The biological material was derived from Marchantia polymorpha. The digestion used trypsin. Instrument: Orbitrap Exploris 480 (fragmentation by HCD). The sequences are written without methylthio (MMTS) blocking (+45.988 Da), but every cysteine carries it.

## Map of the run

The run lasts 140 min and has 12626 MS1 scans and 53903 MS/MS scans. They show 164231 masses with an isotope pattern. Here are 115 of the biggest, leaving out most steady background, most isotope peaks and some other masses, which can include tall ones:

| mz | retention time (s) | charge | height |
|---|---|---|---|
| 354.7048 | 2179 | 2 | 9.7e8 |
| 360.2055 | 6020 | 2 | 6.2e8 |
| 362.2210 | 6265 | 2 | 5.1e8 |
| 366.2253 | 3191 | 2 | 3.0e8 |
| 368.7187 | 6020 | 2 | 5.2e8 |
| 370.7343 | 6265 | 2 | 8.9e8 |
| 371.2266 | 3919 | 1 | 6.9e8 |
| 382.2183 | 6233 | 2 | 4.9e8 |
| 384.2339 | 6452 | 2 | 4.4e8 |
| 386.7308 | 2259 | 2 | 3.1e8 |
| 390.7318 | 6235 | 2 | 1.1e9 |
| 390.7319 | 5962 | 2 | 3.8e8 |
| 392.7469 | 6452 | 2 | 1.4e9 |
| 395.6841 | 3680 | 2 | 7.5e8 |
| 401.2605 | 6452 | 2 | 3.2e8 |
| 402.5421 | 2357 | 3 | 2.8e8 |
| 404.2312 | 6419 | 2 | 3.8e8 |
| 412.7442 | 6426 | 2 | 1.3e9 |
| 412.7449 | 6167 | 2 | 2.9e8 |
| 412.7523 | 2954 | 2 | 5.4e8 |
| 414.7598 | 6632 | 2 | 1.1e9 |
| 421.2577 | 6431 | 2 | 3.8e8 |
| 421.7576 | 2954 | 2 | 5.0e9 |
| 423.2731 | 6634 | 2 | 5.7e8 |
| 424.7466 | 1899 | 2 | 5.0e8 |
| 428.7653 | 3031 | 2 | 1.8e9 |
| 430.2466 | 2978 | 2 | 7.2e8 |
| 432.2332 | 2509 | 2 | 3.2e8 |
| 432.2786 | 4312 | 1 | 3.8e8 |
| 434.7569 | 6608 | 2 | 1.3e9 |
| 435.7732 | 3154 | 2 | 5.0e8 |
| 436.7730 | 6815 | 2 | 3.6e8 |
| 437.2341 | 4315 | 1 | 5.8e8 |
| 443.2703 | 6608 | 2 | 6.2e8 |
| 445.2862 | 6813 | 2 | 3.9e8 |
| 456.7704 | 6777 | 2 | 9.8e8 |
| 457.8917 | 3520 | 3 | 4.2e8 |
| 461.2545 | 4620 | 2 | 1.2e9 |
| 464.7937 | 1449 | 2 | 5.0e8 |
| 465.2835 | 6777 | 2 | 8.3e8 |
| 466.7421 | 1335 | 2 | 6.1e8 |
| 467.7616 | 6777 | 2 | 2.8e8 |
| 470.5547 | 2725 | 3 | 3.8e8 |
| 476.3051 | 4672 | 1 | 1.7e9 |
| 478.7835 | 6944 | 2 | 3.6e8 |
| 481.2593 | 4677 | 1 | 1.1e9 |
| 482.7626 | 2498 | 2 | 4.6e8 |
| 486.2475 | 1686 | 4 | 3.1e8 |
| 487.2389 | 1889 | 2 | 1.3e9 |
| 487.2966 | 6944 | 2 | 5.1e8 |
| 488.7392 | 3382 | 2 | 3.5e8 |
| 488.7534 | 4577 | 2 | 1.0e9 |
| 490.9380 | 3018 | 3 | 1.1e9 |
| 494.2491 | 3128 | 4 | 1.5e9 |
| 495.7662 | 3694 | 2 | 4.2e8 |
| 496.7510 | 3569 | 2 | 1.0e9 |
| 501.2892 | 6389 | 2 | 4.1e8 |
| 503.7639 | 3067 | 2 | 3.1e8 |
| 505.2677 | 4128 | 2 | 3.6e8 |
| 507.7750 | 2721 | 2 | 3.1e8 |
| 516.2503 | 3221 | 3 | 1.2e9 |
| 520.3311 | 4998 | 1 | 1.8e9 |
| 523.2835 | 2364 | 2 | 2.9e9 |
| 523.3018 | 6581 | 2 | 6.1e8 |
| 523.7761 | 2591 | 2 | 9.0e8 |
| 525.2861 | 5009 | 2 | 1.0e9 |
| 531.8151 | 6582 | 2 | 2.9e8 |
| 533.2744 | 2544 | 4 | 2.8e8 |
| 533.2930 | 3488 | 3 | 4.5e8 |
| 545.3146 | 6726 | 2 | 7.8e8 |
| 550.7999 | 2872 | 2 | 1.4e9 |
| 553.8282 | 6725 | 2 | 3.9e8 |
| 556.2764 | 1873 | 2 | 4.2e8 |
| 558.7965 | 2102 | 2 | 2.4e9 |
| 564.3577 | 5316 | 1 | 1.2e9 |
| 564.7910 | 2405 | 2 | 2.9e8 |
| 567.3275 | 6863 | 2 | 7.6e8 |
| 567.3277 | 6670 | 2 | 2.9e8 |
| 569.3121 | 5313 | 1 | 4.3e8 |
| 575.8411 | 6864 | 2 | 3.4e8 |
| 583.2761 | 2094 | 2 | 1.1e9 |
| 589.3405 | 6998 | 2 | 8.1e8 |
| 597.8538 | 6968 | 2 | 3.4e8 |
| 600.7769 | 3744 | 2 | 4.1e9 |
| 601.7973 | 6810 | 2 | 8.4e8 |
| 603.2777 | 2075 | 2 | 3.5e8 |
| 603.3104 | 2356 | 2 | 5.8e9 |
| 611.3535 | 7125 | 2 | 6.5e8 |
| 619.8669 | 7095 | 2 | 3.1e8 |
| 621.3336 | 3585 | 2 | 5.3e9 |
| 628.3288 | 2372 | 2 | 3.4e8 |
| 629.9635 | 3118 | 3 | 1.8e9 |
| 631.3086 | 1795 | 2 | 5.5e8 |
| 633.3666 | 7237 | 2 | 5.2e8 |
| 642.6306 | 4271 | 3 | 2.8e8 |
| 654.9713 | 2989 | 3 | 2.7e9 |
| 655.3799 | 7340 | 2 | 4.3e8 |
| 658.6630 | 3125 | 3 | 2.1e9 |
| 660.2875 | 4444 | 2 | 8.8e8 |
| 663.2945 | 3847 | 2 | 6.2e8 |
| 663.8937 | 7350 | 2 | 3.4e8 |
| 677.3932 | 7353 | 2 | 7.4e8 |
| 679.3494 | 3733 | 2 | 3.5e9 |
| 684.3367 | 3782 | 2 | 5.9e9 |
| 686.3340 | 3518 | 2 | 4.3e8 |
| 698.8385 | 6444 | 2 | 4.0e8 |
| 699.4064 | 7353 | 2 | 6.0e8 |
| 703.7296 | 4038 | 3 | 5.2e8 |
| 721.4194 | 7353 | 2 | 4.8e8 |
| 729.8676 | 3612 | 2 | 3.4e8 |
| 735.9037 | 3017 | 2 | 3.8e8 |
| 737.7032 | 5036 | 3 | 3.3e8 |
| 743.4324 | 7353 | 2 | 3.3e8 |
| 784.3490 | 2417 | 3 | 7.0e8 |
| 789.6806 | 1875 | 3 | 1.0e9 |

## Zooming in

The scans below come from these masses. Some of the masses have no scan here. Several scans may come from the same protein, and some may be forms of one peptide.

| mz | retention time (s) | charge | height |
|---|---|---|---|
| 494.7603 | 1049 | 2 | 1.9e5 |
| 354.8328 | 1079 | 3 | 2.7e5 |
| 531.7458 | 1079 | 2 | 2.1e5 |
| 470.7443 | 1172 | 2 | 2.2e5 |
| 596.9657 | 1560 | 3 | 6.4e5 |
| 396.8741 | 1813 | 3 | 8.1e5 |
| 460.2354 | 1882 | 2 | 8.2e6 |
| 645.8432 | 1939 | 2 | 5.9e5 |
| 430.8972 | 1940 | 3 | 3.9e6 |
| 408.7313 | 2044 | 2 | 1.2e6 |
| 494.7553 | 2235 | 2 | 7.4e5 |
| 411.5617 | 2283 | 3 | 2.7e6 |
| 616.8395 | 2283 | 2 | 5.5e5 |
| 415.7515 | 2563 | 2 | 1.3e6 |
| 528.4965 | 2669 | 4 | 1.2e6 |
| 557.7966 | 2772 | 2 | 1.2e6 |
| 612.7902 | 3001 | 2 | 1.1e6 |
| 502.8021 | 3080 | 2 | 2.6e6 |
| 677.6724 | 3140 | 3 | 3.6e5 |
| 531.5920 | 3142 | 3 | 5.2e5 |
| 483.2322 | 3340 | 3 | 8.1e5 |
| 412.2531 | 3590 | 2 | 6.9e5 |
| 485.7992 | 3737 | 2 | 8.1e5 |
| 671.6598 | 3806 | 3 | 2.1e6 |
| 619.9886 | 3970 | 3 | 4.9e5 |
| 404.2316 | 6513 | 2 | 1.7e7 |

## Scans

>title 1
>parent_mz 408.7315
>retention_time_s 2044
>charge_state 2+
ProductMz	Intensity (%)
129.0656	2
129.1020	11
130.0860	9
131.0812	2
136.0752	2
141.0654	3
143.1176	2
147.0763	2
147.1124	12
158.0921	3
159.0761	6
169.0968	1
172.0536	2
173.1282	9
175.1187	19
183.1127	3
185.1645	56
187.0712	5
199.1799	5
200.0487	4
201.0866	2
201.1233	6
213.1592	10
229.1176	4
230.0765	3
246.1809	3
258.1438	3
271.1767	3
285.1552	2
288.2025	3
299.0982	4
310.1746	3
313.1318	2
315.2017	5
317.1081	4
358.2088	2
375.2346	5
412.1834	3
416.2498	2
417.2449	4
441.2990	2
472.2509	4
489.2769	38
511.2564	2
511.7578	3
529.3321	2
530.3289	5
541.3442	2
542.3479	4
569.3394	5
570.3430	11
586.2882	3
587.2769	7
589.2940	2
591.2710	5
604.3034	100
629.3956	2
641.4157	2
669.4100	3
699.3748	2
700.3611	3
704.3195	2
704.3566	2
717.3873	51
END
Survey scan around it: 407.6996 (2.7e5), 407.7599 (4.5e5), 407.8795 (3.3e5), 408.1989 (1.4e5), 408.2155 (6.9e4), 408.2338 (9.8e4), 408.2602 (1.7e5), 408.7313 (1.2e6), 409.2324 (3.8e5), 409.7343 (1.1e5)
Marked peaks:
* 175.1187 = y1 +R
* 288.2025 = y2 +I
* 375.2346 = y3 +S
* 489.2769 = y4 +N
* 604.3034 = y5 +D
* 717.3873 = y6 +L
* 213.1592 = b2 +VL
* 158.0921 = y1-NH3
* 271.1767 = y2-NH3
* 358.2088 = y3-NH3
* 472.2509 = y4-NH3
* 586.2882 = y5-H2O
* 587.2769 = y5-NH3
* 699.3748 = y6-H2O
* 700.3611 = y6-NH3
* 310.1746 = b3-H2O
* 185.1645 = a2
* 173.1282 = internal SI-CO
* 183.1127 = internal SI-H2O
* 201.1233 = internal SI
* 229.1176 = internal LD
* 230.0765 = internal DN
* 299.0982 = internal DNS-H2O
* 317.1081 = internal DNS
Peptide matches:
1) VLDNSIR (confidence 98%)
Protein: Protein CHAPERONE-LIKE PROTEIN OF POR1, chloroplastic (AXG93_601s1090, A0A176WM43)

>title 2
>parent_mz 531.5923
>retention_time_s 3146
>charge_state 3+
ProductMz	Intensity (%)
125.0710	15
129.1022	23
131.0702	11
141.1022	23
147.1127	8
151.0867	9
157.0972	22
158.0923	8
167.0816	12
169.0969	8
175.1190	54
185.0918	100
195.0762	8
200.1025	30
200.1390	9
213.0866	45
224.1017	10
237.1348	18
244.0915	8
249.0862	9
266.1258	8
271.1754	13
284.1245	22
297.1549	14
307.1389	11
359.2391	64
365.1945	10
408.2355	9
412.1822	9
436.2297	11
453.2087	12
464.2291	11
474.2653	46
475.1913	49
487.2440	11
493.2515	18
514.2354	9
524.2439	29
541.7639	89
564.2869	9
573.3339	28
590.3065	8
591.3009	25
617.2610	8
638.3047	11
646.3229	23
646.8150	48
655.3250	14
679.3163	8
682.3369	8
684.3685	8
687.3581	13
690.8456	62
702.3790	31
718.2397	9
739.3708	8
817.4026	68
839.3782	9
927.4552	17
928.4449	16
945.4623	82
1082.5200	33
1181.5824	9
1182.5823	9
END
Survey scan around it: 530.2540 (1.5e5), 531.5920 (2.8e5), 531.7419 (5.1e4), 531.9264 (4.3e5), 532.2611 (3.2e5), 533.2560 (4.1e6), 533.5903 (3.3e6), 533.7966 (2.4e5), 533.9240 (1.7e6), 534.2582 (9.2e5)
Marked peaks:
* 175.1190 = y1 +R
* 359.2391 = y3 +AL
* 474.2653 = y4 +D
* 573.3339 = y5 +V
* 702.3790 = y6 +E
* 817.4026 = y7 +D
* 945.4623 = y8 +Q
* 1082.5200 = y9 +H
* 541.7639 = y9++
* 1181.5824 = y10 +V
* 591.3009 = y10++
* 655.3250 = y11++ +Q
* 690.8456 = y12++ +A
* 739.3708 = y13++ +P
* 493.2515 = y13+++
* 213.0866 = b2 +DP
* 284.1245 = b3 +A
* 412.1822 = b4 +Q
* 158.0923 = y1-NH3
* 271.1754 = y2-NH3
* 684.3685 = y6-H2O
* 927.4552 = y8-H2O
* 464.2291 = y8-H2O++
* 646.3229 = y11-H2O++
* 646.8150 = y11-NH3++
* 682.3369 = y12-NH3++
* 195.0762 = b2-H2O
* 185.0918 = a2
* 141.1022 = internal PA-CO
* 169.0969 = internal PA
* 200.1025 = internal AQ
* 237.1348 = internal VH
* 244.0915 = internal QD
* 266.1258 = internal HQ
* 297.1549 = internal PAQ
* 365.1945 = internal QVH
* 436.2297 = internal AQVH
* 1182.5823 = y10 isotope
Peptide matches:
1) DPAQVHQDEVDALR (confidence 99%)
Protein: Protein kinase domain-containing protein (Mp_5g22820, A0AAF6BL93)

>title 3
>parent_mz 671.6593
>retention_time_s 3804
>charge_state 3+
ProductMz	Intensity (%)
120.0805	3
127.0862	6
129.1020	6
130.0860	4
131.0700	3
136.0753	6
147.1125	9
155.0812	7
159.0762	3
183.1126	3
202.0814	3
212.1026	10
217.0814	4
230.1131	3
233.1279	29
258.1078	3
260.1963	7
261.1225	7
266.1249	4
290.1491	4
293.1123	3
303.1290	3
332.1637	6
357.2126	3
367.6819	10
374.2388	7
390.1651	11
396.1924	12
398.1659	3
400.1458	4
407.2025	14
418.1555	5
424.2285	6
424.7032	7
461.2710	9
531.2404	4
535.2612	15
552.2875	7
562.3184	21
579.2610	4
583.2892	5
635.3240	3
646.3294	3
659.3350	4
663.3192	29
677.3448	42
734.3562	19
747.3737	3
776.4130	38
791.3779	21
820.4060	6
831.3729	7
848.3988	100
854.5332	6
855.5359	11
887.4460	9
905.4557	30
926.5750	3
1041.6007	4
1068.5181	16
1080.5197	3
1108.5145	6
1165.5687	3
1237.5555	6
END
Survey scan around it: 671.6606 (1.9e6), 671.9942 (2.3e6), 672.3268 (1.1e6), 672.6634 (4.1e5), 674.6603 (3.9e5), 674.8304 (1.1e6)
Marked peaks:
* 147.1125 = y1 +K
* 260.1963 = y2 +I
* 374.2388 = y3 +N
* 461.2710 = y4 +S
* 562.3184 = y5 +T
* 677.3448 = y6 +D
* 776.4130 = y7 +V
* 905.4557 = y8 +E
* 1068.5181 = y9 +Y
* 1165.5687 = y10 +P
* 583.2892 = y10++
* 407.2025 = b4
* 535.2612 = b5 +Q
* 663.3192 = b6 +Q
* 332.1637 = b6++
* 734.3562 = b7 +A
* 367.6819 = b7++
* 791.3779 = b8 +G
* 396.1924 = b8++
* 848.3988 = b9 +G
* 424.7032 = b9++
* 1108.5145 = b11 +PY
* 1237.5555 = b12 +E
* 129.1020 = y1-H2O
* 130.0860 = y1-NH3
* 357.2126 = y3-NH3
* 659.3350 = y6-H2O
* 887.4460 = y8-H2O
* 831.3729 = b9-NH3
* 635.3240 = a6
* 820.4060 = a9
* 1080.5197 = a11
* 127.0862 = internal GP-CO
* 155.0812 = internal GP
* 202.0814 = internal SN
* 212.1026 = internal GGP
* 217.0814 = internal DT
* 233.1279 = internal PY-CO
* 261.1225 = internal PY
* 266.1249 = internal HQ
* 293.1123 = internal YE
* 303.1290 = internal TSN
* 390.1651 = internal PYE
* 418.1555 = internal DTSN
* 136.0753 = imm(Y)
Peptide matches:
1) [Acetyl]-AGVHQQAGGPYEVDTSNIK (confidence 99%)
Protein: Uncharacterized protein (Mp_4g04440, A0AAF6B6B3)

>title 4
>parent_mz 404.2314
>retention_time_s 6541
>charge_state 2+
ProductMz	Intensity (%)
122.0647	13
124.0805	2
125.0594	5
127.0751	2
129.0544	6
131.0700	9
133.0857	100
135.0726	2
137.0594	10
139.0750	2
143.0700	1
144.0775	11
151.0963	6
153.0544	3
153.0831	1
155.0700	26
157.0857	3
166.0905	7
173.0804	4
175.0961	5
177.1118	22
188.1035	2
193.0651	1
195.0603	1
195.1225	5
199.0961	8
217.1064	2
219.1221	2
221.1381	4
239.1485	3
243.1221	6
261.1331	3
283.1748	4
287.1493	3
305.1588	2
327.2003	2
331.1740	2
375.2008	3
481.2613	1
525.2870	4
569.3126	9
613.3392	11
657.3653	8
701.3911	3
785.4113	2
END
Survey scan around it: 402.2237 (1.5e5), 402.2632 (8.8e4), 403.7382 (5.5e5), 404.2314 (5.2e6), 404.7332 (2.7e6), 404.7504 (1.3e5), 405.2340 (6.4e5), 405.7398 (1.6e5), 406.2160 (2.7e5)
Marked peaks: none made
Peptide matches: not identified

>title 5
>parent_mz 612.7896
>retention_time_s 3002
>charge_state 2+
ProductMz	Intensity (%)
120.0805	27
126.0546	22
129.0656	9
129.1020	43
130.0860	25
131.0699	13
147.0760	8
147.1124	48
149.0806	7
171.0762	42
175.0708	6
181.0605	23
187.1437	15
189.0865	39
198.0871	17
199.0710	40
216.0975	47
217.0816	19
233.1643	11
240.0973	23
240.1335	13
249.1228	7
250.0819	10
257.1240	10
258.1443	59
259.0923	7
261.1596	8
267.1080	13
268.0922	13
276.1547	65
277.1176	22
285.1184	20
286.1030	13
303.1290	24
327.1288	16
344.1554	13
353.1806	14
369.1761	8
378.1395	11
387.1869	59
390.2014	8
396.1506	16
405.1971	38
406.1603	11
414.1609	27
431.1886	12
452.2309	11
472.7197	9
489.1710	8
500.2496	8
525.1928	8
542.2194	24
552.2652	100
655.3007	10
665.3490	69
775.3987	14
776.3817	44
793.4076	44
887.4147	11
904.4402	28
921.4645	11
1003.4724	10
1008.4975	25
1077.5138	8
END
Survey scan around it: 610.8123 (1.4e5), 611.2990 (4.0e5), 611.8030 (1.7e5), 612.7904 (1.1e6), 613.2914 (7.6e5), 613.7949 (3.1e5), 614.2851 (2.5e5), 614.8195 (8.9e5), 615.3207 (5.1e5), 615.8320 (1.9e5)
Marked peaks:
* 147.1124 = y1 +K
* 276.1547 = y2 +E
* 405.1971 = y3 +E
* 552.2652 = y4 +F
* 665.3490 = y5 +L
* 793.4076 = y6 +Q
* 921.4645 = y7 +Q
* 1008.4975 = y8 +S
* 217.0816 = b2 +ES
* 129.1020 = y1-H2O
* 130.0860 = y1-NH3
* 258.1443 = y2-H2O
* 387.1869 = y3-H2O
* 775.3987 = y6-H2O
* 776.3817 = y6-NH3
* 904.4402 = y7-NH3
* 452.2309 = y7-H2O++
* 1077.5138 = y9-H2O
* 199.0710 = b2-H2O
* 286.1030 = b3-H2O
* 414.1609 = b4-H2O
* 542.2194 = b5-H2O
* 655.3007 = b6-H2O
* 189.0865 = a2
* 147.0760 = internal SS-CO
* 175.0708 = internal SS
* 198.0871 = internal SQ-H2O
* 216.0975 = internal SQ
* 233.1643 = internal LF-CO
* 249.1228 = internal FE-CO
* 257.1240 = internal QQ
* 259.0923 = internal EE
* 261.1596 = internal LF
* 277.1176 = internal FE
* 285.1184 = internal SSQ-H2O
* 303.1290 = internal SSQ
* 344.1554 = internal SQQ
* 390.2014 = internal LFE
* 406.1603 = internal FEE
* 431.1886 = internal SSQQ
* 120.0805 = imm(F)
Peptide matches:
1) ESSQQLFEEK (confidence 99%)
Protein: Protein kinase domain-containing protein (AXG93_4193s1150, A0A176W5I3)

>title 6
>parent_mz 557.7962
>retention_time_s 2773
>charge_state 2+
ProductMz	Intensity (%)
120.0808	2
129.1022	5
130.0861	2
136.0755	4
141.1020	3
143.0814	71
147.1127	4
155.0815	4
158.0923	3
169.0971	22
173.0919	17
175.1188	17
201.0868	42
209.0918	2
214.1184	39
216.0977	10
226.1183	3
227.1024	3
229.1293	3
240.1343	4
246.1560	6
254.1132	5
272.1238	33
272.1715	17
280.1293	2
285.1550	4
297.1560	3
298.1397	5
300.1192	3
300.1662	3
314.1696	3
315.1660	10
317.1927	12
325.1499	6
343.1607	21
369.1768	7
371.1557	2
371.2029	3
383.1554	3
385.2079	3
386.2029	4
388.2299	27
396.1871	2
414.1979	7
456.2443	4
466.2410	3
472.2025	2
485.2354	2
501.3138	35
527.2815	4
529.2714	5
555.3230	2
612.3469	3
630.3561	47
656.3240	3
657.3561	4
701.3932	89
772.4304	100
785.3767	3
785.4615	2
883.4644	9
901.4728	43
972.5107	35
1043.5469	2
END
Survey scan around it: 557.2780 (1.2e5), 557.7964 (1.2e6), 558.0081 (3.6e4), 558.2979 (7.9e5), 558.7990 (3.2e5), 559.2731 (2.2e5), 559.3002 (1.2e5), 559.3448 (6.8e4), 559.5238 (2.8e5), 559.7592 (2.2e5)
Marked peaks:
* 175.1188 = y1 +R
* 246.1560 = y2 +A
* 317.1927 = y3 +A
* 388.2299 = y4 +A
* 501.3138 = y5 +L
* 630.3561 = y6 +E
* 701.3932 = y7 +A
* 772.4304 = y8 +A
* 901.4728 = y9 +E
* 972.5107 = y10 +A
* 1043.5469 = y11 +A
* 143.0814 = b2 +AA
* 214.1184 = b3 +A
* 343.1607 = b4 +E
* 414.1979 = b5 +A
* 485.2354 = b6 +A
* 158.0923 = y1-NH3
* 229.1293 = y2-NH3
* 300.1662 = y3-NH3
* 371.2029 = y4-NH3
* 612.3469 = y6-H2O
* 883.4644 = y9-H2O
* 325.1499 = b4-H2O
* 396.1871 = b5-H2O
* 315.1660 = a4
* 386.2029 = a5
* 173.0919 = internal AE-CO
* 201.0868 = internal AE
* 254.1132 = internal AAE-H2O
* 272.1238 = internal AAE
* 314.1696 = internal AEL
* 385.2079 = internal AAEL
Peptide matches:
1) AAAEAAELAAAR (confidence 99%)
Protein: Myosin motor domain-containing protein (Mp_3g23480, A0AAF6B3Z5)

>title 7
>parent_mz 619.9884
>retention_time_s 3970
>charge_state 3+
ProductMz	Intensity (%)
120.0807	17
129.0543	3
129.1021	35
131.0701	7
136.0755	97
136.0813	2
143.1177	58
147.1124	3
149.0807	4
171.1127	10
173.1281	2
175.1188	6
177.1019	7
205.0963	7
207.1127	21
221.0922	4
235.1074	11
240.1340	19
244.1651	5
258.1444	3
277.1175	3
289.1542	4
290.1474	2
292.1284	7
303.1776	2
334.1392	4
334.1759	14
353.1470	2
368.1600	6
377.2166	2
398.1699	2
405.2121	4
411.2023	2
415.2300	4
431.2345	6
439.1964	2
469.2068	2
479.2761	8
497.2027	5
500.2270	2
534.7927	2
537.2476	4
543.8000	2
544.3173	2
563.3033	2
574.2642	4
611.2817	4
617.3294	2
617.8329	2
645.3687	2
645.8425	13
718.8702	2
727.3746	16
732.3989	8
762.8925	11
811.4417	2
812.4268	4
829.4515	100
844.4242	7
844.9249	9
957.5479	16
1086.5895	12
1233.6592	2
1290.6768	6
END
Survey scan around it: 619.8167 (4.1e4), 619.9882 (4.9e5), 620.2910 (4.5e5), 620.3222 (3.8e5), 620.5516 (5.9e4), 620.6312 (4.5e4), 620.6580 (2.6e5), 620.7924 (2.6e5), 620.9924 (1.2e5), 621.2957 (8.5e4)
Marked peaks:
* 175.1188 = y1 +R
* 303.1776 = y2 +Q
* 431.2345 = y3 +Q
* 544.3173 = y4 +I
* 645.3687 = y5 +T
* 732.3989 = y6 +S
* 829.4515 = y7 +P
* 415.2300 = y7++
* 957.5479 = y8 +K
* 479.2761 = y8++
* 1086.5895 = y9 +E
* 543.8000 = y9++
* 1233.6592 = y10 +F
* 617.3294 = y10++
* 1290.6768 = y11 +G
* 645.8425 = y11++
* 727.3746 = y12++ +Y
* 762.8925 = y13++ +A
* 844.4242 = y14++ +Y
* 171.1127 = b2 +GI
* 334.1759 = b3 +Y
* 405.2121 = b4 +A
* 811.4417 = y7-H2O
* 812.4268 = y7-NH3
* 534.7927 = y9-H2O++
* 143.1177 = a2
* 377.2166 = a4
* 177.1019 = internal GF-CO
* 205.0963 = internal GF
* 207.1127 = internal YA-CO
* 221.0922 = internal YG
* 235.1074 = internal YA
* 240.1340 = internal EK-H2O
* 258.1444 = internal EK
* 277.1175 = internal FE
* 292.1284 = internal AYG
* 334.1392 = internal GFE
* 368.1600 = internal YGF
* 398.1699 = internal YAY
* 439.1964 = internal AYGF
* 497.2027 = internal YGFE
* 120.0807 = imm(F)
* 136.0755 = imm(Y)
* 617.8329 = y10++ isotope
* 844.9249 = y14++ isotope
Peptide matches:
1) GIYAYGFEKPSTIQQR (confidence 99%)
Protein: RNA helicase (AXG93_3661s1020, A0A176VKJ8)

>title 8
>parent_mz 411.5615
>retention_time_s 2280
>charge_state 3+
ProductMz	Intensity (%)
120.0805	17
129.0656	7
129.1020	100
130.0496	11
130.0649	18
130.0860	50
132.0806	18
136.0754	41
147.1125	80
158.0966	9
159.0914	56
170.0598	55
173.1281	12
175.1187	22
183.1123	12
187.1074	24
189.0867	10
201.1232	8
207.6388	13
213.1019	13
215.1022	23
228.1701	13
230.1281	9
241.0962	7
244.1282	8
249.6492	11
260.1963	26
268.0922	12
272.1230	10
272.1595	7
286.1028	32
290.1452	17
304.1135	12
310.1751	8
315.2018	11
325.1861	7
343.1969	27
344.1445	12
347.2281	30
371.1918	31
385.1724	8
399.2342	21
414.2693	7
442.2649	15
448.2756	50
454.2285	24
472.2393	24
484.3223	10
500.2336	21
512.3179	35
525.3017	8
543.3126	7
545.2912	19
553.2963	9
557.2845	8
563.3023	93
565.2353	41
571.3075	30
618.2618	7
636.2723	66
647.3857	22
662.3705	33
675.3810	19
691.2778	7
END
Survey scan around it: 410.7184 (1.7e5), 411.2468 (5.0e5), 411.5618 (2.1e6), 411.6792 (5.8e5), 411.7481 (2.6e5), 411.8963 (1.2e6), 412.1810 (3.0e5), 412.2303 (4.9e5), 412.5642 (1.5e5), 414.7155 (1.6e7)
Marked peaks:
* 147.1125 = y1 +K
* 260.1963 = y2 +I
* 347.2281 = y3 +S
* 448.2756 = y4 +T
* 563.3023 = y5 +D
* 662.3705 = y6 +V
* 228.1701 = b2 +VK
* 343.1969 = b3 +D
* 442.2649 = b4 +V
* 571.3075 = b5 +E
* 129.1020 = y1-H2O
* 130.0860 = y1-NH3
* 545.2912 = y5-H2O
* 325.1861 = b3-H2O
* 553.2963 = b5-H2O
* 315.2018 = a3
* 414.2693 = a4
* 543.3126 = a5
* 286.1028 = internal DTS-H2O
* 304.1135 = internal DTS
* 344.1445 = internal DVE
* 472.2393 = internal KDVE
Peptide matches:
1) VKDVEVDTSIK (confidence 99%)
Protein: Myosin motor domain-containing protein (Mp_3g23480, A0AAF6B3Z5)

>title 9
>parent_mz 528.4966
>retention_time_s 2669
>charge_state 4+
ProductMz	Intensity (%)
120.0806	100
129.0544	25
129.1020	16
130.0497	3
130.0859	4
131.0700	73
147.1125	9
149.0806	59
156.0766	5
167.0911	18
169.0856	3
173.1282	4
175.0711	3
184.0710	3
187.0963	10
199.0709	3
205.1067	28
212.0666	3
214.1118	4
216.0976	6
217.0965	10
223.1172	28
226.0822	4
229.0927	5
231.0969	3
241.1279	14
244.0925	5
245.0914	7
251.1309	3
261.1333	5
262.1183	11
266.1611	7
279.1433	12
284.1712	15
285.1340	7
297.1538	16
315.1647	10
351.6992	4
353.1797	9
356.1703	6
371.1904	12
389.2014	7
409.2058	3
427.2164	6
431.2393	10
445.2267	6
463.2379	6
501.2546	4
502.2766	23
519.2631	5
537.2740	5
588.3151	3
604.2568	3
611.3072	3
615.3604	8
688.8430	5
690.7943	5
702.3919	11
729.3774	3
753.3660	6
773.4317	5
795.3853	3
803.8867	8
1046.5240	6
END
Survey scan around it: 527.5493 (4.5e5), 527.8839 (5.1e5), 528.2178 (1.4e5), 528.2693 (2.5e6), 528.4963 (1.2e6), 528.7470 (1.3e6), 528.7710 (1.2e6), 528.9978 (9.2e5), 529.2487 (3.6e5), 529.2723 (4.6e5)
Marked peaks:
* 147.1125 = y1 +K
* 284.1712 = y2 +H
* 431.2393 = y3 +F
* 502.2766 = y4 +A
* 615.3604 = y5 +L
* 702.3919 = y6 +S
* 351.6992 = y6++
* 773.4317 = y7 +A
* 1046.5240 = y10 +GSE
* 688.8430 = y13++ +SDK
* 753.3660 = y14++ +E
* 803.8867 = y15++ +T
* 262.1183 = b2 +FN
* 129.1020 = y1-H2O
* 130.0859 = y1-NH3
* 266.1611 = y2-H2O
* 245.0914 = b2-NH3
* 356.1703 = internal AFH
* 120.0806 = imm(F)
Peptide matches:
1) FNNETESDKGSEASLAFHK (confidence 99%)
Protein: Cyclic nucleotide-binding domain-containing protein (Mp_6g01920, A0AAF6BMK5)

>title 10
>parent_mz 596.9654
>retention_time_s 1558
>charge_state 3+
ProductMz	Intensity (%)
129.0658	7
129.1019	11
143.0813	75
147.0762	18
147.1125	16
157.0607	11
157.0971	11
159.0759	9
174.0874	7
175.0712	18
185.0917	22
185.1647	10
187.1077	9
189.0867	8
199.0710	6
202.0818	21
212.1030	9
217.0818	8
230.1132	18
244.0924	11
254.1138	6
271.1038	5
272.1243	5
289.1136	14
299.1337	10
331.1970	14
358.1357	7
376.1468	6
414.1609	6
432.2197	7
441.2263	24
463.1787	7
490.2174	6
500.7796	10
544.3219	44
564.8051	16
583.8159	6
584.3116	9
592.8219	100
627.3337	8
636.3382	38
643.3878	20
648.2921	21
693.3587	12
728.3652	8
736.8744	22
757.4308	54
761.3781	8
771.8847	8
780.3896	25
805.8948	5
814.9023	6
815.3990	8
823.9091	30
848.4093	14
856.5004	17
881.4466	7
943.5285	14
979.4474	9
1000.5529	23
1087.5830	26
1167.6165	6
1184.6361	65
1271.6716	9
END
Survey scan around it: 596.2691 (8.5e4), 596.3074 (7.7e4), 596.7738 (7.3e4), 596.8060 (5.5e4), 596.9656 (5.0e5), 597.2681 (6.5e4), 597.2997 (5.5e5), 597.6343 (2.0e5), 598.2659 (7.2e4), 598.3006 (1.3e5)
Marked peaks:
* 147.1125 = y1 +K
* 331.1970 = y3 +PS
* 544.3219 = y5 +GR
* 643.3878 = y6 +V
* 757.4308 = y7 +N
* 856.5004 = y8 +V
* 943.5285 = y9 +S
* 1000.5529 = y10 +G
* 500.7796 = y10++
* 1087.5830 = y11 +S
* 1184.6361 = y12 +P
* 592.8219 = y12++
* 1271.6716 = y13 +S
* 636.3382 = y13++
* 693.3587 = y14++ +N
* 736.8744 = y15++ +S
* 780.3896 = y16++ +S
* 823.9091 = y17++ +S
* 143.0813 = b2 +AA
* 230.1132 = b3 +S
* 129.1019 = y1-H2O
* 157.0971 = y3-H2O++
* 1167.6165 = y12-NH3
* 583.8159 = y12-H2O++
* 584.3116 = y12-NH3++
* 627.3337 = y13-H2O++
* 728.3652 = y15-NH3++
* 771.8847 = y16-NH3++
* 814.9023 = y17-H2O++
* 815.3990 = y17-NH3++
* 212.1030 = b3-H2O
* 299.1337 = b4-H2O
* 147.0762 = internal SS-CO
* 157.0607 = internal SS-H2O
* 159.0759 = internal AS
* 174.0874 = internal SN-CO
* 175.0712 = internal SS
* 185.0917 = internal SP
* 187.1077 = internal SV
* 202.0818 = internal SN
* 254.1138 = internal SPS-H2O
* 271.1038 = internal SSN-H2O
* 272.1243 = internal SPS
* 289.1136 = internal SSN
* 376.1468 = internal SSSN
Peptide matches:
1) AASSSNSPSGSVNVGRPSK (confidence 99%)
Protein: Myosin motor domain-containing protein (Mp_3g23480, A0AAF6B3Z5)

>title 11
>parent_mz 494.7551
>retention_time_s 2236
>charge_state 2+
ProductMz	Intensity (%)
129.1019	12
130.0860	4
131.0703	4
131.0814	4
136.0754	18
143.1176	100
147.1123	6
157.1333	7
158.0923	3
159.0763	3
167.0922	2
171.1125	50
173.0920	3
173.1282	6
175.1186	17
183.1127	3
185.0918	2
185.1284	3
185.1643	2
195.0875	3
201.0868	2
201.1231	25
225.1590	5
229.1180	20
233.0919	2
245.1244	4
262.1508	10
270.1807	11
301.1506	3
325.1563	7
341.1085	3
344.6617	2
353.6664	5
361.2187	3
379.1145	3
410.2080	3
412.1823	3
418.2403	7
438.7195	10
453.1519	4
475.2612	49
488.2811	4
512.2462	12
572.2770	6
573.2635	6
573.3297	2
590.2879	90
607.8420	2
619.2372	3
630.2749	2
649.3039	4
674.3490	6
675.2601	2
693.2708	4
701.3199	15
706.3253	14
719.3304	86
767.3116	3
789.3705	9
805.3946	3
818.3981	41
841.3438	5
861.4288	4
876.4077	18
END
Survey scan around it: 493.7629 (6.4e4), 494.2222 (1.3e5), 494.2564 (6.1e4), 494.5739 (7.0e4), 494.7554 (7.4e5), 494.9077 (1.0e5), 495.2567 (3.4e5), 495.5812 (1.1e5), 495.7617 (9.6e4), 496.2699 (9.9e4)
Marked peaks:
* 175.1186 = y1 +R
* 262.1508 = y2 +S
* 361.2187 = y3 +V
* 418.2403 = y4 +G
* 475.2612 = y5 +G
* 590.2879 = y6 +N[Deamidated]
* 719.3304 = y7 +E
* 818.3981 = y8 +V
* 171.1125 = b2 +GI
* 270.1807 = b3 +V
* 158.0923 = y1-NH3
* 245.1244 = y2-NH3
* 572.2770 = y6-H2O
* 573.2635 = y6-NH3
* 701.3199 = y7-H2O
* 143.1176 = a2
* 201.1231 = internal VE-CO
* 229.1180 = internal VE
* 301.1506 = internal GGVS
Peptide matches:
1) GIVEN[Deamidated]GGVSR (confidence 99%)
Protein: Protein kinase domain-containing protein (AXG93_4193s1150, A0A176W5I3)

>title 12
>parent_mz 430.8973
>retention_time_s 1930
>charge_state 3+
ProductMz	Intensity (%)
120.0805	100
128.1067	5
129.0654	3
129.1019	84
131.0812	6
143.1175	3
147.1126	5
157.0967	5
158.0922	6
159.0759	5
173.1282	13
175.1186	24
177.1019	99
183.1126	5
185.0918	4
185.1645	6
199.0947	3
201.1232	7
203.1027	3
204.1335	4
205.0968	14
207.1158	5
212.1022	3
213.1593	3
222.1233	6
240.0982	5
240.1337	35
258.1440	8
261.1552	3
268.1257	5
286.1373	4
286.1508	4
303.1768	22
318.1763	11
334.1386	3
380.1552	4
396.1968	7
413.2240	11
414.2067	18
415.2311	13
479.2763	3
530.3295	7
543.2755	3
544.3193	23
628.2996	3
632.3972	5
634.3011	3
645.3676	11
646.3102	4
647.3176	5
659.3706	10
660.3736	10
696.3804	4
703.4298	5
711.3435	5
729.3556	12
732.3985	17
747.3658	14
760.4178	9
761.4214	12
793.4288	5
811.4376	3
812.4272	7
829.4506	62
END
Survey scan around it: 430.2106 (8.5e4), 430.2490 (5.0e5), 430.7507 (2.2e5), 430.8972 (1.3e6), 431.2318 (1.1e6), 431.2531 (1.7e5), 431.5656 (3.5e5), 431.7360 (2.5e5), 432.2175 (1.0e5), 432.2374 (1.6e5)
Compared with scan 7, the neutral mass is about 567.27 Da lighter. Shared peaks include that scan's y1, y2, y4, y5, y6, y7, y7++ and y8++.
Marked peaks:
* 175.1186 = y1 +R
* 303.1768 = y2 +Q
* 544.3193 = y4 +IQ
* 645.3676 = y5 +T
* 732.3985 = y6 +S
* 829.4506 = y7 +P
* 415.2311 = y7++
* 479.2763 = y8++ +K
* 205.0968 = b2 +GF
* 334.1386 = b3 +E
* 747.3658 = b7
* 158.0922 = y1-NH3
* 286.1508 = y2-NH3
* 413.2240 = y3-H2O
* 414.2067 = y3-NH3
* 811.4376 = y7-H2O
* 812.4272 = y7-NH3
* 729.3556 = b7-H2O
* 177.1019 = a2
* 157.0967 = internal PS-CO
* 185.0918 = internal PS
* 240.1337 = internal EK-H2O
* 258.1440 = internal EK
* 286.1373 = internal PST
* 120.0805 = imm(F)
Peptide matches:
1) GFEKPSTIQQR (confidence 99%)
Protein: RNA helicase (AXG93_3661s1020, A0A176VKJ8)

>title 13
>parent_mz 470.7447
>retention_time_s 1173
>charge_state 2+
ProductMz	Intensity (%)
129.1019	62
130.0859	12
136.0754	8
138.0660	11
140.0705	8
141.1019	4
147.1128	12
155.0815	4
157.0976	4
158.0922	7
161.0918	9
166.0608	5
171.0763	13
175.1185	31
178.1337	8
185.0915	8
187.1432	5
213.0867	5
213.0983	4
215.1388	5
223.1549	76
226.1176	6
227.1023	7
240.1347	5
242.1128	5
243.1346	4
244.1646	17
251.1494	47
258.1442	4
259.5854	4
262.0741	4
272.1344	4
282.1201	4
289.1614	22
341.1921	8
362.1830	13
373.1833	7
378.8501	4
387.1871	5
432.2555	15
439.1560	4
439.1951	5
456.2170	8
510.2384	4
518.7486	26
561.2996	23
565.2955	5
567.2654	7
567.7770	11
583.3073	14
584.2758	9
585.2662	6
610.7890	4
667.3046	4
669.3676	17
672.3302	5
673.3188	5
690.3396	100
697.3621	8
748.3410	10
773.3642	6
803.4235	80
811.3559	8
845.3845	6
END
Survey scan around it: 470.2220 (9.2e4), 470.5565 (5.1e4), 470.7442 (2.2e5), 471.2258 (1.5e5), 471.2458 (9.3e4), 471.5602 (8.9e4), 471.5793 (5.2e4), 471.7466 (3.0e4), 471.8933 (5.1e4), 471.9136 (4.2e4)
Marked peaks:
* 175.1185 = y1 +R
* 432.2555 = y4 +ASV
* 561.2996 = y5 +E
* 690.3396 = y6 +E
* 803.4235 = y7 +L
* 251.1494 = b2 +HL
* 667.3046 = b6
* 158.0922 = y1-NH3
* 672.3302 = y6-H2O
* 673.3188 = y6-NH3
* 362.1830 = b3-H2O
* 223.1549 = a2
* 215.1388 = internal LE-CO
* 240.1347 = internal ASV-H2O
* 243.1346 = internal LE
* 258.1442 = internal ASV
* 387.1871 = internal EASV
Peptide matches:
1) HLEEASVR (confidence 99%)
Protein: Protein kinase domain-containing protein (AXG93_4193s1150, A0A176W5I3)

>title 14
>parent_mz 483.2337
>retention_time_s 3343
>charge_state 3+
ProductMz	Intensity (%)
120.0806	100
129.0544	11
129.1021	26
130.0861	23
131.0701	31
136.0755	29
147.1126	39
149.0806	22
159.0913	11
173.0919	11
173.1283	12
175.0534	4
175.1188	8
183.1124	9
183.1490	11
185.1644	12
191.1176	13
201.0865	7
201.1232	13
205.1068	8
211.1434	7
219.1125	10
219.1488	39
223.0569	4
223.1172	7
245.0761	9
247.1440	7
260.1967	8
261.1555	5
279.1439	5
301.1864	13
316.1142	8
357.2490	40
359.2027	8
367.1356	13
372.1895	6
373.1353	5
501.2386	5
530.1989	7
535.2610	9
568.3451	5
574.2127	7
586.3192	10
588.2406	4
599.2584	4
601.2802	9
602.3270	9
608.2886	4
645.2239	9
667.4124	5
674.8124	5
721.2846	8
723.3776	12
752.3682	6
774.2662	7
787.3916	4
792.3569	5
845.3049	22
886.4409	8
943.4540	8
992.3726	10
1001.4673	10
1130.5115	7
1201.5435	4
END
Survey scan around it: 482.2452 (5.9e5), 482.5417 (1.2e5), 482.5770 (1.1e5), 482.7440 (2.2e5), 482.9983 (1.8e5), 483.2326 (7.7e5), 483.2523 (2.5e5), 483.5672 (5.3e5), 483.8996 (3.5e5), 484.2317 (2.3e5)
Marked peaks:
* 147.1126 = y1 +K
* 260.1967 = y2 +L
* 357.2490 = y3 +P
* 586.3192 = y5 +ND
* 723.3776 = y6 +H
* 886.4409 = y7 +Y
* 1001.4673 = y8 +D
* 501.2386 = y8++
* 1130.5115 = y9 +E
* 1201.5435 = y10 +A
* 601.2802 = y10++
* 674.8124 = y11++ +F
* 247.1440 = b2 +VF
* 129.1021 = y1-H2O
* 130.0861 = y1-NH3
* 219.1488 = a2
* 173.0919 = internal AE-CO
* 183.1490 = internal PL-CO
* 191.1176 = internal FA-CO
* 201.0865 = internal AE
* 211.1434 = internal PL
* 219.1125 = internal FA
* 245.0761 = internal ED
* 316.1142 = internal AED
* 367.1356 = internal HND
* 530.1989 = internal DYHN
* 120.0806 = imm(F)
* 136.0755 = imm(Y)
Peptide matches:
1) VFAEDYHNDPLK (confidence 99%)
Protein: Cyclic nucleotide-binding domain-containing protein (Mp_6g01920, A0AAF6BMK5)

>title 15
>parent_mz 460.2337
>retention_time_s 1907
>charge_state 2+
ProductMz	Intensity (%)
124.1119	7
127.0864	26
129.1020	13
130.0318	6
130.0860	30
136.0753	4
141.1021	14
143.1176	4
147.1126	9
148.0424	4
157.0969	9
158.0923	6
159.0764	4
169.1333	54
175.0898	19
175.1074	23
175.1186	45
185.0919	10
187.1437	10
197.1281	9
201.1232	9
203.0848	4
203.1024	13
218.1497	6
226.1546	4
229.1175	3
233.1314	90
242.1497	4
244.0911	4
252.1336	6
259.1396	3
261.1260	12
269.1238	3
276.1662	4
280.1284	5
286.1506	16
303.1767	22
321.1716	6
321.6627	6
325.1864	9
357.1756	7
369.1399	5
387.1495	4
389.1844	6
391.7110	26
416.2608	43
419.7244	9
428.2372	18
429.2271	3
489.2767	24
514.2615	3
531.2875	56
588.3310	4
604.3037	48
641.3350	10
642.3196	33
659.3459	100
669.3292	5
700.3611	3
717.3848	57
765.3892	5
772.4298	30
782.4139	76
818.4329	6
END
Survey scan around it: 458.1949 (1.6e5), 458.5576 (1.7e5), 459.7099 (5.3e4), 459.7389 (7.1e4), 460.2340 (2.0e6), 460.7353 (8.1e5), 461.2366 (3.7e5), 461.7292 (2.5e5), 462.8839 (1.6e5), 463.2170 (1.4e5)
Marked peaks:
* 175.1186 = y1 +R
* 303.1767 = y2 +Q
* 416.2608 = y3 +I
* 531.2875 = y4 +D
* 659.3459 = y5 +Q
* 772.4298 = y6 +L
* 261.1260 = b2 +M[Oxidation]L
* 389.1844 = b3 +Q
* 158.0923 = y1-NH3
* 286.1506 = y2-NH3
* 514.2615 = y4-NH3
* 641.3350 = y5-H2O
* 642.3196 = y5-NH3
* 321.1716 = y5-H2O++
* 321.6627 = y5-NH3++
* 197.1281 = b2-CH4SO
* 325.1864 = b3-CH4SO
* 233.1314 = a2
* 428.2372 = precursor-CH4SO++
* 201.1232 = internal DI-CO
* 229.1175 = internal DI
* 242.1497 = internal LQ
* 244.0911 = internal QD
* 357.1756 = internal LQD
Peptide matches:
1) M[Oxidation]LQDIQR (confidence 99%)
Protein: RNA helicase (AXG93_3661s1020, A0A176VKJ8)

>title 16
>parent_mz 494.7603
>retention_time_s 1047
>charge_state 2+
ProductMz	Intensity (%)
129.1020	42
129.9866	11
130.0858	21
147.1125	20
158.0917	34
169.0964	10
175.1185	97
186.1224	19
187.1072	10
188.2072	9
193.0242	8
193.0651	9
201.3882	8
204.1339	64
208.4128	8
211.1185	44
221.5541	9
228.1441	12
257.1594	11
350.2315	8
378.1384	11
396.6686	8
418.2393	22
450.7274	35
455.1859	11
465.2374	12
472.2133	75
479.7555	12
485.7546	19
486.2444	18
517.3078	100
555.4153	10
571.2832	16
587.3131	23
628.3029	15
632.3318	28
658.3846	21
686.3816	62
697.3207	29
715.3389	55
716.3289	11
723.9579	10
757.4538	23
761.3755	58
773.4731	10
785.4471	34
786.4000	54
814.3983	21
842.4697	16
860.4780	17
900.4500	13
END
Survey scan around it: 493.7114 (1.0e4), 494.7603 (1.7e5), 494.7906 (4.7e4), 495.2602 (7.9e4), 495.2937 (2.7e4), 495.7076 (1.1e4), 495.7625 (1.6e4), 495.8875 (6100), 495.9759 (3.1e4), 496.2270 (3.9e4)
Marked peaks:
* 175.1185 = y1 +R
* 418.2393 = y4 +GSV
* 517.3078 = y5 +V
* 632.3318 = y6 +D
* 761.3755 = y7 +E
* 228.1441 = b2 +AR
* 472.2133 = b4 +ED
* 571.2832 = b5 +V
* 628.3029 = b6 +G
* 715.3389 = b7 +S
* 814.3983 = b8 +V
* 158.0917 = y1-NH3
* 257.1594 = y2-NH3
* 900.4500 = y8-NH3
* 450.7274 = y8-NH3++
* 211.1185 = b2-NH3
* 455.1859 = b4-NH3
* 697.3207 = b7-H2O
* 485.7546 = precursor-H2O++
* 486.2444 = precursor-NH3++
* 169.0964 = internal SV-H2O
* 187.1072 = internal SV
Peptide matches:
1) AREDVGSVR (confidence 99%)
Protein: Protein kinase domain-containing protein (AXG93_4193s1150, A0A176W5I3)

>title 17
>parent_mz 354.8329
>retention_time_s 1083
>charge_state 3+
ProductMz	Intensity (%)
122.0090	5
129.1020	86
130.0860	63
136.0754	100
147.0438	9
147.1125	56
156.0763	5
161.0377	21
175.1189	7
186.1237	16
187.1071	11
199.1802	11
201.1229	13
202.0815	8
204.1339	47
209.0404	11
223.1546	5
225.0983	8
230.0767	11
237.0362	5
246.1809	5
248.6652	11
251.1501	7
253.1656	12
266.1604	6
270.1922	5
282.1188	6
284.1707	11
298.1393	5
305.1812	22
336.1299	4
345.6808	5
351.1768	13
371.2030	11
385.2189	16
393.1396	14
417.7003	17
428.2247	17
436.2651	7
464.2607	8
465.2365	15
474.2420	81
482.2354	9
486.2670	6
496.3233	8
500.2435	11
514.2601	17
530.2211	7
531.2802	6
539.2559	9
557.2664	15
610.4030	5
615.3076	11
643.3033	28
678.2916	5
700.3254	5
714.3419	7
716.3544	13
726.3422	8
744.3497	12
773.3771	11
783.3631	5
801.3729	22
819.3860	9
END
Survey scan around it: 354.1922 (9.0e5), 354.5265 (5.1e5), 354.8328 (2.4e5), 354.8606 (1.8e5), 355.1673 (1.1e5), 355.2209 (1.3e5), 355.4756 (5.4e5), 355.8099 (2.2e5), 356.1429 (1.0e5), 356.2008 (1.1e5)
Marked peaks:
* 147.1125 = y1 +K
* 284.1707 = y2 +H
* 371.2030 = y3 +S
* 428.2247 = y4 +G
* 557.2664 = y5 +E
* 393.1396 = b3 +YND
* 129.1020 = y1-H2O
* 130.0860 = y1-NH3
* 266.1604 = y2-H2O
* 539.2559 = y5-H2O
* 282.1188 = internal GSH
* 136.0754 = imm(Y)
Peptide matches:
1) YNDLEGSHK (confidence 99%)
Protein: Protein kinase domain-containing protein (AXG93_4193s1150, A0A176W5I3)

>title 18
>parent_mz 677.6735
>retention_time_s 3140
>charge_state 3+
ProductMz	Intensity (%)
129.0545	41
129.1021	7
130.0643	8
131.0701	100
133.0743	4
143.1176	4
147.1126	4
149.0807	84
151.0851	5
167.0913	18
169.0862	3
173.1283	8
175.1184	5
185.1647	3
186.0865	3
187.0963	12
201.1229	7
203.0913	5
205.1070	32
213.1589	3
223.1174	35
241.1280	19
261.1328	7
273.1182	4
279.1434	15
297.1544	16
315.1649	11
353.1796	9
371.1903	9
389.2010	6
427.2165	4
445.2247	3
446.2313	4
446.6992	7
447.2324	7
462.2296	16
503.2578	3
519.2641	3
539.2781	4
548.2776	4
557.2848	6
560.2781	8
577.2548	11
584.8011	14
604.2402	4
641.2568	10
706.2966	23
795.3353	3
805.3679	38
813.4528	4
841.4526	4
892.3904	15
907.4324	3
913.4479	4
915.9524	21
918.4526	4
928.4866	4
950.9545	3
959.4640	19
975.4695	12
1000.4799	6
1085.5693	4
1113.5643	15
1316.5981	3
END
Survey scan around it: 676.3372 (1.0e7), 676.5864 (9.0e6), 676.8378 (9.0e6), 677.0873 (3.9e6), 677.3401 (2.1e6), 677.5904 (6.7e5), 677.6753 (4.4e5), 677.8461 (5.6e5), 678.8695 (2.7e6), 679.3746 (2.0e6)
Marked peaks:
* 175.1184 = y1 +R
* 462.2296 = y4 +ASE
* 577.2548 = y5 +D
* 706.2966 = y6 +E
* 805.3679 = y7 +V
* 918.4526 = y8 +I
* 975.4695 = y9 +G
* 915.9524 = y18++
* 959.4640 = y19++ +S
* 201.1229 = b2 +LS
* 315.1649 = b4 +GG
* 841.4526 = b9
* 928.4866 = b10 +S
* 1113.5643 = b12 +QG
* 557.2848 = b12++
* 187.0963 = y3-H2O++
* 907.4324 = y18-NH3++
* 950.9545 = y19-NH3++
* 297.1544 = b4-H2O
* 548.2776 = b12-H2O++
* 173.1283 = a2
* 813.4528 = a9
* 1085.5693 = a12
* 273.1182 = internal SQG
* 371.1903 = internal PSVS
Peptide matches:
1) LSGGSRPSVSQGIVEDASER (confidence 99%)
Protein: Protein kinase domain-containing protein (AXG93_4193s1150, A0A176W5I3)

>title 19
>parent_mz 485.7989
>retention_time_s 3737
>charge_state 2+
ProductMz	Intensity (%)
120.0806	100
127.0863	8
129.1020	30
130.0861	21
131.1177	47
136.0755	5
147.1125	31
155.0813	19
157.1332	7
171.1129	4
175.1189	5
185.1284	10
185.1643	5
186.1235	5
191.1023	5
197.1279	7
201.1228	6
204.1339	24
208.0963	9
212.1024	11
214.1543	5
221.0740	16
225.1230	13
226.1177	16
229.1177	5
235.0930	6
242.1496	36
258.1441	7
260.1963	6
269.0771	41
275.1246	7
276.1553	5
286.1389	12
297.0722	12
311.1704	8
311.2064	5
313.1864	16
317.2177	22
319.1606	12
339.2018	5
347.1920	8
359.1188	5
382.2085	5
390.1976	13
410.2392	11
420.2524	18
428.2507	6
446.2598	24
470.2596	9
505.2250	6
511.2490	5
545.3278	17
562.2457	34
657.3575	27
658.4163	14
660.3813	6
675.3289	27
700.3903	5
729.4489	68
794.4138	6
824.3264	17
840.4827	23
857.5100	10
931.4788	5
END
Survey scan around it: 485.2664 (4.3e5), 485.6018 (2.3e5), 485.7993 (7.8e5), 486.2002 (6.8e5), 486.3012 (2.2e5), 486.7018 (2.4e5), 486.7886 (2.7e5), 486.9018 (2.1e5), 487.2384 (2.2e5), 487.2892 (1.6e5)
Marked peaks:
* 147.1125 = y1 +K
* 260.1963 = y2 +I
* 317.2177 = y3 +G
* 446.2598 = y4 +E
* 545.3278 = y5 +V
* 658.4163 = y6 +L
* 729.4489 = y7 +A
* 857.5100 = y8 +Q
* 242.1496 = b2 +LQ
* 313.1864 = b3 +A
* 129.1020 = y1-H2O
* 130.0861 = y1-NH3
* 428.2507 = y4-H2O
* 840.4827 = y8-NH3
* 420.2524 = y8-H2O++
* 225.1230 = b2-NH3
* 214.1543 = a2
* 286.1389 = internal VEG
Peptide matches:
1) LQALVEGIK (confidence 99%)
Protein: methylenetetrahydrofolate reductase (NADH) (AXG93_544s1010, A0A176VGK9)

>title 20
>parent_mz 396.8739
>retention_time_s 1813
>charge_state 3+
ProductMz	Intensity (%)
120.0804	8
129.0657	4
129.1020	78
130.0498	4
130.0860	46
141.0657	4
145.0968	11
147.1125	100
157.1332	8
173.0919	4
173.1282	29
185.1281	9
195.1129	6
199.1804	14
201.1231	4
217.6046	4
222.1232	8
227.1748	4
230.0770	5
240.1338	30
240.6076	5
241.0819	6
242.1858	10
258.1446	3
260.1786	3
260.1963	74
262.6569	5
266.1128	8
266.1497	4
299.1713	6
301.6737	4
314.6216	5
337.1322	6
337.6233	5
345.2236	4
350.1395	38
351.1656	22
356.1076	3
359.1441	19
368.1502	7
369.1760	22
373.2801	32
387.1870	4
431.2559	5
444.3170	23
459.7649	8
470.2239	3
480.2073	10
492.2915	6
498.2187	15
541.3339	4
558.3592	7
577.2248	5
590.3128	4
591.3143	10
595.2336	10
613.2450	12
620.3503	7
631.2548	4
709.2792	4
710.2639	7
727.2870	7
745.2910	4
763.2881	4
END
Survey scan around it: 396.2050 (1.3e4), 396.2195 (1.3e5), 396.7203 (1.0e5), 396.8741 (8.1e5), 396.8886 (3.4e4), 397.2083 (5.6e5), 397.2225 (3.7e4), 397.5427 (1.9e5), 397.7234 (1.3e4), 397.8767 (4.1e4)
Marked peaks:
* 147.1125 = y1 +K
* 260.1963 = y2 +L
* 373.2801 = y3 +L
* 444.3170 = y4 +A
* 558.3592 = y5 +N
* 258.1446 = b2 +EK
* 387.1870 = b3 +E
* 631.2548 = b5 +ED
* 745.2910 = b6 +N
* 129.1020 = y1-H2O
* 130.0860 = y1-NH3
* 242.1858 = y2-H2O
* 541.3339 = y5-NH3
* 240.1338 = b2-H2O
* 369.1760 = b3-H2O
* 498.2187 = b4-H2O
* 613.2450 = b5-H2O
* 727.2870 = b6-H2O
* 157.1332 = internal AL-CO
* 185.1281 = internal AL
* 199.1804 = internal LL-CO
* 227.1748 = internal LL
* 230.0770 = internal DN
* 299.1713 = internal NAL
Peptide matches:
1) EKEEDNALLK (confidence 99%)
Protein: Myosin motor domain-containing protein (Mp_3g23480, A0AAF6B3Z5)

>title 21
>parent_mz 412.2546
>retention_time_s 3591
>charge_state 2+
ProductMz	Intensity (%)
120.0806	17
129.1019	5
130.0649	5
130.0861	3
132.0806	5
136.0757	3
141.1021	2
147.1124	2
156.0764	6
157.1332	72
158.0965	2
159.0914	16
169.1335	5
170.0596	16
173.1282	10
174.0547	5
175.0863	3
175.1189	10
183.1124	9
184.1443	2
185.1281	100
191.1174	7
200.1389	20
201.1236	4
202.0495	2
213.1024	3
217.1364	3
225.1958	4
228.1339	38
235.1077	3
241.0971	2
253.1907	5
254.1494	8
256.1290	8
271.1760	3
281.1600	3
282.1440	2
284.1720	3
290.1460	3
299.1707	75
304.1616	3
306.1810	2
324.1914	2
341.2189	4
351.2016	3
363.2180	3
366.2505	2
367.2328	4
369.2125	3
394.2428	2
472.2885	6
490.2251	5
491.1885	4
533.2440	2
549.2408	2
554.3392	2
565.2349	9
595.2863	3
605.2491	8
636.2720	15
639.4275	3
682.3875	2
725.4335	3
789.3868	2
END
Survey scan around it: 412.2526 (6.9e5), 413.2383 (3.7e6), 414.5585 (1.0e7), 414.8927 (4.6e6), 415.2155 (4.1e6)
Marked peaks: none made
Peptide matches: no peptide assigned

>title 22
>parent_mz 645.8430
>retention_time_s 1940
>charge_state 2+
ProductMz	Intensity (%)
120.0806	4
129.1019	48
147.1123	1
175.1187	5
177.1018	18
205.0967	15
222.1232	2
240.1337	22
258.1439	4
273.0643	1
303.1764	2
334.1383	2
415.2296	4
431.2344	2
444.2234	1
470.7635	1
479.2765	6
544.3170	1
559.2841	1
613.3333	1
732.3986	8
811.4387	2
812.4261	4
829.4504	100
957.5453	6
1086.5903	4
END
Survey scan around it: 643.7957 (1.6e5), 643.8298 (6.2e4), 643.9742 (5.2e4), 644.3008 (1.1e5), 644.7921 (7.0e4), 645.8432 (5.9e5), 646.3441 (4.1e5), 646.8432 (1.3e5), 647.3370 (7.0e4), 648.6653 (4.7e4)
The same neutral mass as scan 12, at another charge and at about the same time. Recurring here: that scan's b3, y1, y2, y4, y6, y7, y7++ and y8++.
Marked peaks:
* 175.1187 = y1 +R
* 303.1764 = y2 +Q
* 431.2344 = y3 +Q
* 544.3170 = y4 +I
* 732.3986 = y6 +ST
* 829.4504 = y7 +P
* 415.2296 = y7++
* 957.5453 = y8 +K
* 479.2765 = y8++
* 1086.5903 = y9 +E
* 205.0967 = b2 +GF
* 334.1383 = b3 +E
* 559.2841 = b5 +KP
* 811.4387 = y7-H2O
* 812.4261 = y7-NH3
* 470.7635 = y8-NH3++
* 444.2234 = b4-H2O
* 177.1018 = a2
* 240.1337 = internal EK-H2O
* 258.1439 = internal EK
* 120.0806 = imm(F)
Peptide matches:
1) GFEKPSTIQQR (confidence 99%)
Protein: RNA helicase (AXG93_3661s1020, A0A176VKJ8)

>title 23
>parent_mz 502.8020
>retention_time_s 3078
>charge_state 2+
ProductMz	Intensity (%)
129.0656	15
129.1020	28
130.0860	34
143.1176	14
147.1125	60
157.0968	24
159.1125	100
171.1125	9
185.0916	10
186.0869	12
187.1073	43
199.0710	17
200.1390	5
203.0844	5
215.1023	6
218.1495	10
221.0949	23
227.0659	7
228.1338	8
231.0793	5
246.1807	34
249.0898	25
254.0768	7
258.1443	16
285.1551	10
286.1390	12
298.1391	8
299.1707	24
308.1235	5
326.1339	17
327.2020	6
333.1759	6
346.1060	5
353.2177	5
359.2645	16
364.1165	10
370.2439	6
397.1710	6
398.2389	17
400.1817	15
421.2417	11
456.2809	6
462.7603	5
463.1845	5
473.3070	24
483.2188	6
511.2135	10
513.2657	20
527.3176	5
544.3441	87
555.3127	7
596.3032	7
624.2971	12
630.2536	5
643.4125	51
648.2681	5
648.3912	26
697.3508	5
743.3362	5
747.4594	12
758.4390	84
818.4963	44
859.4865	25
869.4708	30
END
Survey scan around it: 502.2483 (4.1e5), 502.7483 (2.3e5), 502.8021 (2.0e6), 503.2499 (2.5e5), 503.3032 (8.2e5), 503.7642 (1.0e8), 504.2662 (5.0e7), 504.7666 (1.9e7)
Marked peaks:
* 147.1125 = y1 +K
* 246.1807 = y2 +V
* 359.2645 = y3 +L
* 648.3912 = y6 +TTS
* 747.4594 = y7 +V
* 818.4963 = y8 +A
* 187.1073 = b2 +SV
* 258.1443 = b3 +A
* 129.1020 = y1-H2O
* 130.0860 = y1-NH3
* 159.1125 = a2
Peptide matches:
1) SVAVTTSLVK (confidence 99%)
Protein: Myosin motor domain-containing protein (Mp_3g23480, A0AAF6B3Z5)

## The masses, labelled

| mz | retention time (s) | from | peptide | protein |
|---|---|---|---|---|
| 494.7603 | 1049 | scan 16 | AREDVGSVR | Protein kinase domain-containing protein (A0A176W5I3) |
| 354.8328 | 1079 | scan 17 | YNDLEGSHK | Protein kinase domain-containing protein (A0A176W5I3) |
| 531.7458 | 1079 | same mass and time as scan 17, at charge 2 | YNDLEGSHK | Protein kinase domain-containing protein (A0A176W5I3) |
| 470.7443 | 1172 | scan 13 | HLEEASVR | Protein kinase domain-containing protein (A0A176W5I3) |
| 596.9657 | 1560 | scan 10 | AASSSNSPSGSVNVGRPSK | Myosin motor domain-containing protein (A0AAF6B3Z5) |
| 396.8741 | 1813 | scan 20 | EKEEDNALLK | Myosin motor domain-containing protein (A0AAF6B3Z5) |
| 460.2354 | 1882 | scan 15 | M[Oxidation]LQDIQR | RNA helicase (A0A176VKJ8) |
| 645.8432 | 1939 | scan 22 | GFEKPSTIQQR | RNA helicase (A0A176VKJ8) |
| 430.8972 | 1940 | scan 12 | GFEKPSTIQQR | RNA helicase (A0A176VKJ8) |
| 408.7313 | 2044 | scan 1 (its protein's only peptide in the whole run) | VLDNSIR | Protein CHAPERONE-LIKE PROTEIN OF POR1, chloroplastic (A0A176WM43) (rests on one peptide) |
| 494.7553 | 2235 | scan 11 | GIVEN[Deamidated]GGVSR | Protein kinase domain-containing protein (A0A176W5I3) |
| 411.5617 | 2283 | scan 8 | VKDVEVDTSIK | Myosin motor domain-containing protein (A0AAF6B3Z5) |
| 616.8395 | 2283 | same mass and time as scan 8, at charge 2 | VKDVEVDTSIK | Myosin motor domain-containing protein (A0AAF6B3Z5) |
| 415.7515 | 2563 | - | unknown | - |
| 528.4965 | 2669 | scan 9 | FNNETESDKGSEASLAFHK | Cyclic nucleotide-binding domain-containing protein (A0AAF6BMK5) |
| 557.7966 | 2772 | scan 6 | AAAEAAELAAAR | Myosin motor domain-containing protein (A0AAF6B3Z5) |
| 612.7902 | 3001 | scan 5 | ESSQQLFEEK | Protein kinase domain-containing protein (A0A176W5I3) |
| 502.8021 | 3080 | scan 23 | SVAVTTSLVK | Myosin motor domain-containing protein (A0AAF6B3Z5) |
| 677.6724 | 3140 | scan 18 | LSGGSRPSVSQGIVEDASER | Protein kinase domain-containing protein (A0A176W5I3) |
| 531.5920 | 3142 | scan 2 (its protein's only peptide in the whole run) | DPAQVHQDEVDALR | Protein kinase domain-containing protein (A0AAF6BL93) (rests on one peptide) |
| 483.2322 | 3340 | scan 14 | VFAEDYHNDPLK | Cyclic nucleotide-binding domain-containing protein (A0AAF6BMK5) |
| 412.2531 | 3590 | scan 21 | unknown | - |
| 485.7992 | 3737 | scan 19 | LQALVEGIK | methylenetetrahydrofolate reductase (NADH) (A0A176VGK9) |
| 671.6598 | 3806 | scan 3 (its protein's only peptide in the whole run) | [Acetyl]-AGVHQQAGGPYEVDTSNIK | Uncharacterized protein (A0AAF6B6B3) (rests on one peptide) |
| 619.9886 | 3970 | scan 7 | GIYAYGFEKPSTIQQR | RNA helicase (A0A176VKJ8) |
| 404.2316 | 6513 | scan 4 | unknown | - |

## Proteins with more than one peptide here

- Scans 5, 11, 13, 16, 17 and 18: 6 peptides of Protein kinase domain-containing protein (AXG93_4193s1150, A0A176W5I3). These scans cover residues 106-115, 190-197, 370-379, 542-561, 747-755 and 814-822 of its 1463 residues.
- Scans 6, 8, 10, 20 and 23: 5 peptides of Myosin motor domain-containing protein (Mp_3g23480, A0AAF6B3Z5). These scans cover residues 114-132, 1042-1053, 1085-1094, 1112-1122 and 1144-1153 of its 1365 residues.
- Scans 7, 12, 15 and 22: 3 peptides of RNA helicase (AXG93_3661s1020, A0A176VKJ8). These scans cover residues 102-117 and 438-444 of its 461 residues.
- Scans 9 and 14: 2 peptides of Cyclic nucleotide-binding domain-containing protein (Mp_6g01920, A0AAF6BMK5). These scans cover residues 33-51 and 87-98 of its 742 residues.